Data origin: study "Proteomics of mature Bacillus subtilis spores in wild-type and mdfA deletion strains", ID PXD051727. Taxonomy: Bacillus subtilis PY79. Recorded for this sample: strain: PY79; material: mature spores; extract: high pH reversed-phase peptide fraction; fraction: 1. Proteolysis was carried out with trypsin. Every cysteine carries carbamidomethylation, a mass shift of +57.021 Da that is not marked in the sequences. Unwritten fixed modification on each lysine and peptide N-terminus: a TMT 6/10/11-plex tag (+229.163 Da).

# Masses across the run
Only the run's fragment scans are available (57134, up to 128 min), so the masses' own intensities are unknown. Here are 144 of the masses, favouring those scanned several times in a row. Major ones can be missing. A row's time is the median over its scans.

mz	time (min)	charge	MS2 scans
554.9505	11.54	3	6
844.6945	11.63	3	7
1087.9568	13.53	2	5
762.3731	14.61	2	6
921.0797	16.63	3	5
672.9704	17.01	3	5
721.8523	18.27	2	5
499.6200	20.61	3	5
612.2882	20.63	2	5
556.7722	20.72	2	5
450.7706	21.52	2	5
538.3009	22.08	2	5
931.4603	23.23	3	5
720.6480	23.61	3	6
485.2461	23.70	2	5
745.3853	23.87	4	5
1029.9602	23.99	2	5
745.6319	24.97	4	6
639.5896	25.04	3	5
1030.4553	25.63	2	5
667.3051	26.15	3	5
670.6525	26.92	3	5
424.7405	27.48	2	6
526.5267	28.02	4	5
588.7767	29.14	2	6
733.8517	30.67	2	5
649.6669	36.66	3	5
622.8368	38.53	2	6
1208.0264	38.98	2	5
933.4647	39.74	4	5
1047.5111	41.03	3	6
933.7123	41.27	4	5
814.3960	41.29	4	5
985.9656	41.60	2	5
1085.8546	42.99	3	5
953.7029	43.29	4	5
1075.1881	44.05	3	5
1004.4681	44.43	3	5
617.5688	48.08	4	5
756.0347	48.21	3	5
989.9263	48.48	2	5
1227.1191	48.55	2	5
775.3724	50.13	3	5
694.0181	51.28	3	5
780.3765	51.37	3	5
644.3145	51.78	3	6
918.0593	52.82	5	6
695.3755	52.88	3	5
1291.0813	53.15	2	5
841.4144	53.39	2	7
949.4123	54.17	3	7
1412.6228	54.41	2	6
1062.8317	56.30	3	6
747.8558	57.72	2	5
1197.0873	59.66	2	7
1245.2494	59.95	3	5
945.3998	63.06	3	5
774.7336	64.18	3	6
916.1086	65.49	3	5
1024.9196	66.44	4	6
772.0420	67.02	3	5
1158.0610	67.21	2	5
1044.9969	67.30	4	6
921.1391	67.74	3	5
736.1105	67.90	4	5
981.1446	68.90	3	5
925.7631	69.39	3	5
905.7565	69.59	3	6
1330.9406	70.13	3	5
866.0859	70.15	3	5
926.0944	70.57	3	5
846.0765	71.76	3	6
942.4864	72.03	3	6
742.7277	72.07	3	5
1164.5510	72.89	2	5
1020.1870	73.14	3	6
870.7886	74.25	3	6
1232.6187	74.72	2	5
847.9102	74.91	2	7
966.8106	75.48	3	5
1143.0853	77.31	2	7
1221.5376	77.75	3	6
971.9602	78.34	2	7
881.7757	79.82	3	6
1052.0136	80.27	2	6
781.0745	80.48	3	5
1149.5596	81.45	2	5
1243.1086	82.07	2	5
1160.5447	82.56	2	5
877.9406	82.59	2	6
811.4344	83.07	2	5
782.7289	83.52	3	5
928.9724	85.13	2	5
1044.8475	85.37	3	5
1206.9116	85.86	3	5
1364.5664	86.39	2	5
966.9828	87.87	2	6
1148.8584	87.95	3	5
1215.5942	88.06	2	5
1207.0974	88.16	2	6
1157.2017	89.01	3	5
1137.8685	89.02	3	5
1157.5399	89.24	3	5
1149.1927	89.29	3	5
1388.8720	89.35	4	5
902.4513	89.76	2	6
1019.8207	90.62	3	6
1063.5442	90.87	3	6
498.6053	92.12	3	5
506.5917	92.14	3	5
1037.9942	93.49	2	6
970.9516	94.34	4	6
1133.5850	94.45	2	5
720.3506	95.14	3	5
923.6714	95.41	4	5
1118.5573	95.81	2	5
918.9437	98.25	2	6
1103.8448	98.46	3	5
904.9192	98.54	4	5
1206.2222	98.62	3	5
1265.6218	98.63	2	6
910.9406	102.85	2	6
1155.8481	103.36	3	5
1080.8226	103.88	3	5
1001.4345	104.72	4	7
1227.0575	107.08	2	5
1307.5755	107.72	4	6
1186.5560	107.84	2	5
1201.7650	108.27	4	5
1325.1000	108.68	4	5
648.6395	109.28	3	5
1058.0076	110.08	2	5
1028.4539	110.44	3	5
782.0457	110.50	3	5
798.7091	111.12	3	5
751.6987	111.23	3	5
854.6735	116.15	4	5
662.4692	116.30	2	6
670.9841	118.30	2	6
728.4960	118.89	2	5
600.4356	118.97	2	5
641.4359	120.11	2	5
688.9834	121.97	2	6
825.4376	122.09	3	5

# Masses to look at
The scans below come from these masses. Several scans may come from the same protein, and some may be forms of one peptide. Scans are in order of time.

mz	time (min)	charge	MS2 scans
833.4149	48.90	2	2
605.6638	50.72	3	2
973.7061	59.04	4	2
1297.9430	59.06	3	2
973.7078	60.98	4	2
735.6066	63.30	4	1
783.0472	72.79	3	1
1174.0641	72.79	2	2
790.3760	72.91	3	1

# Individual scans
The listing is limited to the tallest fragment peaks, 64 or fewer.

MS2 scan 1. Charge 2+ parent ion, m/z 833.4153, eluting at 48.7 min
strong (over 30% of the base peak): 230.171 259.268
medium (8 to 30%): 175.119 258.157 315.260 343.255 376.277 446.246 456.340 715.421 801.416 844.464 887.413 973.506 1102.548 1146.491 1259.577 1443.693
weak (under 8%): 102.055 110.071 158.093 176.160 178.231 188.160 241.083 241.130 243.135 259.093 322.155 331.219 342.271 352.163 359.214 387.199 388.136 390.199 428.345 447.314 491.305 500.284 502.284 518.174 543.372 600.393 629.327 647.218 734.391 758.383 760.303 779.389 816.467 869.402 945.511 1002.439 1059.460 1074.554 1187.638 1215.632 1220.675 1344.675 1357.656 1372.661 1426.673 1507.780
Annotated peaks: y1 +R = 175.119, y2 +M[Oxidation] = 322.155, b1 +I = 343.255, b2 +L = 456.340, b3 +S = 543.372, b4 +G = 600.393, b5 +D = 715.421, b6 +E = 844.464, b7 +E = 973.506, b8 +E = 1102.548, b9 +I = 1215.632, b10 +E = 1344.675, y1-NH3 = 158.093, y2-CH4SO = 258.157, y3-CH4SO = 387.199, y4-CH4SO = 500.284, y5-CH4SO = 629.327, y7-CH4SO = 887.413, y8-CH4SO = 1002.439, y9-CH4SO = 1059.460, y10-CH4SO = 1146.491, y11-CH4SO = 1259.577, a1 = 315.260, a2 = 428.345, a6 = 816.467, a7 = 945.511, a8 = 1074.554, a9 = 1187.638, precursor-CH4SO^2 = 801.416, int. EEE = 388.136, Imm-E = 102.055, cleaved tag = 230.171
Top hit: ILSGDEEEIEM[Oxidation]R
Probability correct: 0.99
Source protein: DNA-directed RNA polymerase subunit beta (rpoB, P37870)

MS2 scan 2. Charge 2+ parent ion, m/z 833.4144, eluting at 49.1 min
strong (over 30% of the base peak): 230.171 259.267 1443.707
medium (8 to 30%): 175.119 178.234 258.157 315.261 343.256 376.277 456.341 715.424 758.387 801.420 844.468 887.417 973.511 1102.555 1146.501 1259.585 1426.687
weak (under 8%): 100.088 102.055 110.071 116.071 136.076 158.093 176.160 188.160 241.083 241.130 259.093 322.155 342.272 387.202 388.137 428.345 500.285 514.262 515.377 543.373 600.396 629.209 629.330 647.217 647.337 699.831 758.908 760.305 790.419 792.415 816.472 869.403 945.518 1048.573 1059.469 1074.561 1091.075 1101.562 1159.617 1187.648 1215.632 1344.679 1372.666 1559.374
The same precursor as scan 1 and at about the same time. Shared peaks include that scan's b5, b6, b7, b8, b9, b10, y1 and y2.
Annotated peaks: y1 +R = 175.119, y2 +M[Oxidation] = 322.155, b1 +I = 343.256, b2 +L = 456.341, b3 +S = 543.373, b4 +G = 600.396, b5 +D = 715.424, b6 +E = 844.468, b7 +E = 973.511, b8 +E = 1102.555, b9 +I = 1215.632, b10 +E = 1344.679, y1-NH3 = 158.093, y2-CH4SO = 258.157, y3-CH4SO = 387.202, y4-CH4SO = 500.285, y5-CH4SO = 629.330, y7-CH4SO = 887.417, y9-CH4SO = 1059.469, y10-CH4SO = 1146.501, y11-CH4SO = 1259.585, a1 = 315.261, a2 = 428.345, a3 = 515.377, a6 = 816.472, a7 = 945.518, a8 = 1074.561, a9 = 1187.648, precursor-CH4SO^2 = 801.420, int. EEE = 388.137, Imm-E = 102.055, cleaved tag = 230.171
Top hit: ILSGDEEEIEM[Oxidation]R
Probability correct: 0.99
Source protein: DNA-directed RNA polymerase subunit beta (rpoB, P37870)

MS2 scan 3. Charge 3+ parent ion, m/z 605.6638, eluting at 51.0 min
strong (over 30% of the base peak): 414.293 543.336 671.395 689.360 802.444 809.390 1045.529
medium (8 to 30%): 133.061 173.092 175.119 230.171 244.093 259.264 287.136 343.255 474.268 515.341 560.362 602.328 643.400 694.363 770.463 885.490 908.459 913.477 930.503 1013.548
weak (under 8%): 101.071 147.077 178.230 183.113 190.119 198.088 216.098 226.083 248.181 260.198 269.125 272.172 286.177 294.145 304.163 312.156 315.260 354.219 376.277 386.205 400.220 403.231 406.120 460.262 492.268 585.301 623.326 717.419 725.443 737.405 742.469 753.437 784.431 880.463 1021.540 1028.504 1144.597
Annotated peaks: y1 +R = 175.119, y2 +E = 304.163, y3 +V = 403.231, y4 +A = 474.268, y5 +Q = 602.328, y6 +S = 689.360, y7 +L = 802.444, y8 +Q = 930.503, y9 +N[Deamidated] = 1045.529, y10 +V = 1144.597, b1 +I = 343.255, b2 +A = 414.293, b3 +E = 543.336, b4 +Q = 671.395, b5 +V = 770.463, b6 +N[Deamidated] = 885.490, b7 +Q = 1013.548, y2-NH3 = 287.136, y3-NH3 = 386.205, y5-NH3 = 585.301, y7-H2O = 784.431, y8-NH3 = 913.477, y9-NH3 = 1028.504, b5-NH3 = 753.437, a1 = 315.260, a3 = 515.341, a4 = 643.400, a5 = 742.469, int. SQ-H2O = 198.088, int. SQ = 216.098, int. N[Deamidated]Q = 244.093, int. LSQA = 400.220, Imm-Q = 101.071, cleaved tag = 230.171
Top hit: IAEQVN[Deamidated]QLSQAVER
Probability correct: 0.99
Source protein: Protein YxeE (yxeE, P54944)

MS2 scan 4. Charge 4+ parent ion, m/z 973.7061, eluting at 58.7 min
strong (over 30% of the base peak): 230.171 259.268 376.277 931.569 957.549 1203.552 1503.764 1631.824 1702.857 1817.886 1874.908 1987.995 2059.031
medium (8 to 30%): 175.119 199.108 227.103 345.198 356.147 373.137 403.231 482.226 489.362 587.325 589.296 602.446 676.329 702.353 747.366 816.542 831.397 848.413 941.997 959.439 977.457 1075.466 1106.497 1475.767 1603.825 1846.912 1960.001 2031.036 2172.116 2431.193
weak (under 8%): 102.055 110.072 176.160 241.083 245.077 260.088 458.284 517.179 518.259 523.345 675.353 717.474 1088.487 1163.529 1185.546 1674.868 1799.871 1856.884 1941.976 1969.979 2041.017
Annotated peaks: y1 +R = 175.119, y3 +VE = 403.231, y4 +D = 518.259, y5 +A = 589.296, y6 +S = 676.329, y7 +A = 747.366, y8 +T = 848.413, y9 +E = 977.457, y10 +E = 1106.497, y11 +P = 1203.552, b1 +D = 345.198, b2 +L = 458.284, b3 +E = 587.325, b4 +D = 702.353, b5 +E = 831.397, b7 +ED = 1075.466, b9 +AK = 1503.764, b10 +Q = 1631.824, b11 +A = 1702.857, b12 +D = 1817.886, b13 +G = 1874.908, b14 +L = 1987.995, b15 +A = 2059.031, b16 +L = 2172.116, b19 +SGD = 2431.193, y9-H2O = 959.439, y10-H2O = 1088.487, y11-H2O = 1185.546, b12-H2O = 1799.871, b13-H2O = 1856.884, b14-H2O = 1969.979, b15-H2O = 2041.017, a9 = 1475.767, a10 = 1603.825, a11 = 1674.868, a13 = 1846.912, a14 = 1960.001, a15 = 2031.036, int. EP-CO = 199.108, int. EP = 227.103, int. ED = 245.077, int. SGD = 260.088, int. EEP = 356.147, Imm-E = 102.055, cleaved tag = 230.171
Top hit: DLEDEEDAKQADGLALSGDEEPEETASADVER
Probability correct: 0.99
Source protein: DNA-directed RNA polymerase subunit beta (rpoB, P37870)

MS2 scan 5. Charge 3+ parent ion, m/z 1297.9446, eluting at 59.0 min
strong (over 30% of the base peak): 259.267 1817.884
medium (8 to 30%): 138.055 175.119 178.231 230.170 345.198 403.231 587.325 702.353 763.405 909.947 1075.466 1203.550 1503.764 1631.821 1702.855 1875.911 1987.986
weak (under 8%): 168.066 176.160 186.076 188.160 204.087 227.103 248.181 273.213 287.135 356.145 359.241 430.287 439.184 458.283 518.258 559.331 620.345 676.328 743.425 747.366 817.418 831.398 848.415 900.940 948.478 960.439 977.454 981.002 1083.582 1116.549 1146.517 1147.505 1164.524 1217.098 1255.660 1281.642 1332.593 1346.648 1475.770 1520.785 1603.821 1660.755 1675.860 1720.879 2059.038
The same neutral mass as scan 4, at another charge and at about the same time. The peaks in common include scan 4's y1, y3, y4, y6, y7, y8, y9 and y11.
Annotated peaks: y1 +R = 175.119, y3 +VE = 403.231, y4 +D = 518.258, y6 +SA = 676.328, y7 +A = 747.366, y8 +T = 848.415, y9 +E = 977.454, y11 +PE = 1203.550, y12 +E = 1332.593, b1 +D = 345.198, b2 +L = 458.283, b3 +E = 587.325, b4 +D = 702.353, b5 +E = 831.398, b6 +E = 960.439, b7 +D = 1075.466, b9 +AK = 1503.764, b10 +Q = 1631.821, b11 +A = 1702.855, b12 +D = 1817.884, b14 +GL = 1987.986, b15 +A = 2059.038, y2-NH3 = 287.135, b12-NH3^2 = 900.940, a2 = 430.287, a3 = 559.331, a9 = 1475.770, a10 = 1603.821, int. EP = 227.103, int. EEP = 356.145, cleaved tag = 230.170
Top hit: DLEDEEDAKQADGLALSGDEEPEETASADVER
Probability correct: 0.99
Source protein: DNA-directed RNA polymerase subunit beta (rpoB, P37870)

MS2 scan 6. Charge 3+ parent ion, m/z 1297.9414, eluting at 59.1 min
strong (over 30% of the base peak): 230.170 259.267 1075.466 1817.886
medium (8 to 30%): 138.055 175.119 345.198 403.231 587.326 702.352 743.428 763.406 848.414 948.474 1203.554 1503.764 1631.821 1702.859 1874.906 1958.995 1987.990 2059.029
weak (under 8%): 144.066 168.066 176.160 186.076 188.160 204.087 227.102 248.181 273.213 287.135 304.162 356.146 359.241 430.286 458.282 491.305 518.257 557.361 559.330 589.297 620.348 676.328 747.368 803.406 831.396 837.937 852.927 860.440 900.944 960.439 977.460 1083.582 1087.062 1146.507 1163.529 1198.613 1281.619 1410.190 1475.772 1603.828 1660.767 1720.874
Same neutral mass as scan 4, in a different charge state and at about the same time. Recurring here: scan 4's y3, y4, y5, y6, y7, y8, y9 and y11.
Annotated peaks: y1 +R = 175.119, y2 +E = 304.162, y3 +V = 403.231, y4 +D = 518.257, y5 +A = 589.297, y6 +S = 676.328, y7 +A = 747.368, y8 +T = 848.414, y9 +E = 977.460, y11 +PE = 1203.554, b1 +D = 345.198, b2 +L = 458.282, b3 +E = 587.326, b4 +D = 702.352, b5 +E = 831.396, b6 +E = 960.439, b7 +D = 1075.466, b8 +A = 1146.507, b9 +K = 1503.764, b10 +Q = 1631.821, b11 +A = 1702.859, b12 +D = 1817.886, b13 +G = 1874.906, b14 +L = 1987.990, b15 +A = 2059.029, y2-NH3 = 287.135, a2 = 430.286, a3 = 559.330, a5 = 803.406, a9 = 1475.772, a10 = 1603.828, int. EP = 227.102, int. EEP = 356.146, int. AKQ = 557.361, cleaved tag = 230.170
Top hit: DLEDEEDAKQADGLALSGDEEPEETASADVER
Probability correct: 0.99
Source protein: DNA-directed RNA polymerase subunit beta (rpoB, P37870)

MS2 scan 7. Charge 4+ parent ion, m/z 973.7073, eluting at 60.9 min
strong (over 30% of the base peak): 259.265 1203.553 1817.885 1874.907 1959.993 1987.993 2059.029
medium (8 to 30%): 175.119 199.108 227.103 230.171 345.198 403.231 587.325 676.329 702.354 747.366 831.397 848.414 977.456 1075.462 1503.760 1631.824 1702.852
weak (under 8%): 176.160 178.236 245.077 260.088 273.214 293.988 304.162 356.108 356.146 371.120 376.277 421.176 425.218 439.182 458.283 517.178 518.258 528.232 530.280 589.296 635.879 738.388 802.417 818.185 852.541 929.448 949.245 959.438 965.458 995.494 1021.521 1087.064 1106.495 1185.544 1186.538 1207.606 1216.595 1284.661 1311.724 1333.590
The same neutral mass as scan 6, at another charge, but 2 min later. Recurring here: scan 6's y3, y4, y5, y6, y7, y8, y9 and y11.
Annotated peaks: y1 +R = 175.119, y2 +E = 304.162, y3 +V = 403.231, y4 +D = 518.258, y5 +A = 589.296, y6 +S = 676.329, y7 +A = 747.366, y8 +T = 848.414, y9 +E = 977.456, y10 +E = 1106.495, y11 +P = 1203.553, b1 +D = 345.198, b2 +L = 458.283, b3 +E = 587.325, b4 +D = 702.354, b5 +E = 831.397, b7 +ED = 1075.462, b9 +AK = 1503.760, b10 +Q = 1631.824, b11 +A = 1702.852, b12 +D = 1817.885, b13 +G = 1874.907, b14 +L = 1987.993, b15 +A = 2059.029, y9-H2O = 959.438, y11-H2O = 1185.544, b13-NH3^2 = 929.448, a14 = 1959.993, int. EP-CO = 199.108, int. EP = 227.103, int. ED = 245.077, int. SGD = 260.088, int. EEP = 356.146, int. PEETA = 528.232, cleaved tag = 230.171, y11-H2O isotope = 1186.538
Top hit: DLEDEEDAKQADGLALSGDEEPEETASADVER
Probability correct: 0.99
Source protein: DNA-directed RNA polymerase subunit beta (rpoB, P37870)

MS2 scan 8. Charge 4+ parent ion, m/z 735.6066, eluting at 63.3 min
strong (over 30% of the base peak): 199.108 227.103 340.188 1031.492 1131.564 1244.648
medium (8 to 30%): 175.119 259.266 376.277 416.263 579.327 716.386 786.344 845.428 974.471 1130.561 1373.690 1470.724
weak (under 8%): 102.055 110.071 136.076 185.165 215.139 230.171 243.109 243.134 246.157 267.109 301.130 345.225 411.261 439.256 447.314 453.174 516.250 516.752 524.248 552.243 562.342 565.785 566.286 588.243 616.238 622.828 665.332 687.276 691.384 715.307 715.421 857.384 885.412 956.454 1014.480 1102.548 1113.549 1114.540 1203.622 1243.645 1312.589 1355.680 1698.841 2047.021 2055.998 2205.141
Annotated peaks: y1 +K = 376.277, y2 +A = 447.314, y3 +D = 562.342, y4 +E = 691.384, b5 = 715.421, b8 +EEE = 1102.548, b13-CH4SO = 1698.841, b16-CH4SO = 2055.998, Imm-E = 102.055, cleaved tag = 230.171
Top hit: ILSGDEEEIEM[Oxidation]RDLEDEEDAK
Probability correct: 0.90
Source protein: DNA-directed RNA polymerase subunit beta (rpoB, P37870)

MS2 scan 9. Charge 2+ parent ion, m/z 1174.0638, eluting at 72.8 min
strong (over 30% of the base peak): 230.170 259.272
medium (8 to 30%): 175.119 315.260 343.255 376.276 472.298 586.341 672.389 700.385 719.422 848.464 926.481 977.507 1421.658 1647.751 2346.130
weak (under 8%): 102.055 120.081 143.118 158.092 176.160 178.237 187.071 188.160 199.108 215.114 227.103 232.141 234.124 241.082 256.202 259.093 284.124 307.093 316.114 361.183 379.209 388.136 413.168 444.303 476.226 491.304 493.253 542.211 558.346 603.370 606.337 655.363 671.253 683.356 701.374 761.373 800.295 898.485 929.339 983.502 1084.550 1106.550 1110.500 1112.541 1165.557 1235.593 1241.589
Annotated peaks: y1 +R = 175.119, y2 +G = 232.141, y3 +F = 379.209, y4 +N = 493.253, y5 +I = 606.337, y6 +L = 719.422, y7 +E = 848.464, y8 +E = 977.507, y9 +E = 1106.550, y10 +E = 1235.593, y12 +GE = 1421.658, y14 +PE = 1647.751, b1 +I = 343.255, b2 +E = 472.298, b3 +N = 586.341, b4 +N = 700.385, b6 +PE = 926.481, b7 +G = 983.502, b8 +E = 1112.541, b9 +E = 1241.589, y1-NH3 = 158.092, y2-NH3 = 215.114, y4-NH3 = 476.226, b4-NH3 = 683.356, a1 = 315.260, a2 = 444.303, a3 = 558.346, a4 = 672.389, a6 = 898.485, a8 = 1084.550, precursor-NH3^2 = 1165.557, int. EG = 187.071, int. PE-CO = 199.108, int. PE = 227.103, int. EE-H2O = 241.082, int. EE = 259.093, int. PEG = 284.124, int. EGE = 316.114, int. EEE = 388.136, int. PEGE = 413.168, int. PEGEE = 542.211, int. PEGEEE = 671.253, Imm-E = 102.055, Imm-F = 120.081, cleaved tag = 230.170
Top hit: IENNPEGEEEEELINFGR
Probability correct: 0.99
Source protein: Probable flavodoxin 2 (ykuP, O34589)

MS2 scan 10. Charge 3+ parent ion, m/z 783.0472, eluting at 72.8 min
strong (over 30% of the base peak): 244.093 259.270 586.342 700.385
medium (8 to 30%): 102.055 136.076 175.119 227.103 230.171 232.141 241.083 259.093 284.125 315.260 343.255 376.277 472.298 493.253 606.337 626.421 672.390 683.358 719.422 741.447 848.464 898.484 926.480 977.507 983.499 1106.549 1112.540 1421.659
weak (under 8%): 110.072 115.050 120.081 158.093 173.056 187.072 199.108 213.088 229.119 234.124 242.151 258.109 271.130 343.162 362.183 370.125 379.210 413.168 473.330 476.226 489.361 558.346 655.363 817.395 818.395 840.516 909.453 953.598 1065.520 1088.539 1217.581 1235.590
The same neutral mass as scan 9, at another charge and at about the same time. Recurring here: scan 9's y4, y5, y6, y7, y8, y9, y10 and y12.
Annotated peaks: y1 +R = 175.119, y2 +G = 232.141, y3 +F = 379.210, y4 +N = 493.253, y5 +I = 606.337, y6 +L = 719.422, y7 +E = 848.464, y8 +E = 977.507, y9 +E = 1106.549, y10 +E = 1235.590, y12 +GE = 1421.659, b1 +I = 343.255, b2 +E = 472.298, b3 +N = 586.342, b4 +N = 700.385, b6 +PE = 926.480, b7 +G = 983.499, b8 +E = 1112.540, y1-NH3 = 158.093, y3-NH3 = 362.183, y4-NH3 = 476.226, y9-H2O = 1088.539, y10-H2O = 1217.581, b4-NH3 = 683.358, b6-NH3 = 909.453, a1 = 315.260, a3 = 558.346, a4 = 672.390, a6 = 898.484, int. EG = 187.072, int. PE-CO = 199.108, int. PE = 227.103, int. EE-H2O = 241.083, int. EN = 244.093, int. EE = 259.093, int. PEG = 284.125, int. PEGE = 413.168, Imm-E = 102.055, Imm-F = 120.081, cleaved tag = 230.171
Top hit: IENNPEGEEEEELINFGR
Probability correct: 0.99
Source protein: Probable flavodoxin 2 (ykuP, O34589)

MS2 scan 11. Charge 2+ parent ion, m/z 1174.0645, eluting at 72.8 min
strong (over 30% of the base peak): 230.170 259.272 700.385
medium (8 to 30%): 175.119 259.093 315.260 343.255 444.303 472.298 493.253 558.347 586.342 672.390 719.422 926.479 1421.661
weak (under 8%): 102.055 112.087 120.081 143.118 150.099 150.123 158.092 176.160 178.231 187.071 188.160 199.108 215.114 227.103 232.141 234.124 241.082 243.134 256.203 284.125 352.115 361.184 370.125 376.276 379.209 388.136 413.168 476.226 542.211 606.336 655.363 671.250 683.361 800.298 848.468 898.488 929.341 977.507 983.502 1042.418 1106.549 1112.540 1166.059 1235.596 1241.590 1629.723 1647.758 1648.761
Same precursor as scan 9 and at about the same time. Recurring here: that scan's y5, y6, y7, y8, y9, y10, y12 and y14.
Annotated peaks: y1 +R = 175.119, y2 +G = 232.141, y3 +F = 379.209, y4 +N = 493.253, y5 +I = 606.336, y6 +L = 719.422, y7 +E = 848.468, y8 +E = 977.507, y9 +E = 1106.549, y10 +E = 1235.596, y12 +GE = 1421.661, y14 +PE = 1647.758, b1 +I = 343.255, b2 +E = 472.298, b3 +N = 586.342, b4 +N = 700.385, b6 +PE = 926.479, b7 +G = 983.502, b8 +E = 1112.540, b9 +E = 1241.590, y1-NH3 = 158.092, y2-NH3 = 215.114, y4-NH3 = 476.226, b4-NH3 = 683.361, a1 = 315.260, a2 = 444.303, a3 = 558.347, a4 = 672.390, a6 = 898.488, int. EG = 187.071, int. PE-CO = 199.108, int. PE = 227.103, int. EE-H2O = 241.082, int. EL = 243.134, int. EE = 259.093, int. PEG = 284.125, int. EEE-H2O = 370.125, int. EEE = 388.136, int. PEGE = 413.168, int. PEGEE = 542.211, int. PEGEEE = 671.250, Imm-E = 102.055, Imm-R-NH3 = 112.087, Imm-F = 120.081, cleaved tag = 230.170, y14 isotope = 1648.761
Top hit: IENNPEGEEEEELINFGR
Probability correct: 0.99
Source protein: Probable flavodoxin 2 (ykuP, O34589)

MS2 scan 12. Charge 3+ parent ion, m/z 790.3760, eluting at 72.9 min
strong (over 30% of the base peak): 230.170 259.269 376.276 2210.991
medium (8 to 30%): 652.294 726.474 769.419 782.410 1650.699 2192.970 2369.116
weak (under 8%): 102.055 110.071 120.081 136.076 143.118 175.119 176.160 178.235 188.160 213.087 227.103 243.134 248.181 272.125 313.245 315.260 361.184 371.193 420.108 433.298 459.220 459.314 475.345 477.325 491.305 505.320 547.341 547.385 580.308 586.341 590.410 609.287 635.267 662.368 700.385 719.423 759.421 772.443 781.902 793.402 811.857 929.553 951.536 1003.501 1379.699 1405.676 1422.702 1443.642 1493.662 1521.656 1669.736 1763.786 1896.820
Annotated peaks: y1 +R = 175.119, y6 = 719.423, y14 = 1669.736, b3 +IEN = 586.341, b4 +N = 700.385, b11 = 1521.656, b12 +E = 1650.699, b13 +L = 1763.786, a1 = 315.260, a11 = 1493.662, precursor = 2369.116, Imm-E = 102.055, Imm-F = 120.081, cleaved tag = 230.170
Top hit: IENNPEGEEEEELINFGR plus a sodium ion in place of a proton (+21.982 Da), site not determined
Probability correct: 0.40
Source protein: Probable flavodoxin 2 (ykuP, O34589), if the peptide is right

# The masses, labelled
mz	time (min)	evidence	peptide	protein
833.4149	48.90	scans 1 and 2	ILSGDEEEIEM[Oxidation]R	rpoB
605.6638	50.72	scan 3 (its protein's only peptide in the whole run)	IAEQVN[Deamidated]QLSQAVER	yxeE (rests on one peptide)
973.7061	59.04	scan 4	DLEDEEDAKQADGLALSGDEEPEETASADVER	rpoB
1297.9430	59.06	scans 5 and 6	DLEDEEDAKQADGLALSGDEEPEETASADVER	rpoB
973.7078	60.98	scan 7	DLEDEEDAKQADGLALSGDEEPEETASADVER	rpoB
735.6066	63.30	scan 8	ILSGDEEEIEM[Oxidation]RDLEDEEDAK	rpoB
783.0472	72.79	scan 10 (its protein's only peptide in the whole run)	IENNPEGEEEEELINFGR	ykuP (rests on one peptide)
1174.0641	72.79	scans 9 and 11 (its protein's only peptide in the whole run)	IENNPEGEEEEELINFGR	ykuP (rests on one peptide)
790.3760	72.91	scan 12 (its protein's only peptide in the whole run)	IENNPEGEEEEELINFGR with a sodium ion in place of a proton (+21.982 Da); the site is not settled (only a guess)	ykuP, if the peptide is right (rests on one peptide)

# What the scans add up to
- Scans 1, 2, 4, 5, 6, 7 and 8: 3 peptides of DNA-directed RNA polymerase subunit beta (rpoB, P37870). These scans cover residues 1144-1187 of its 1193 residues.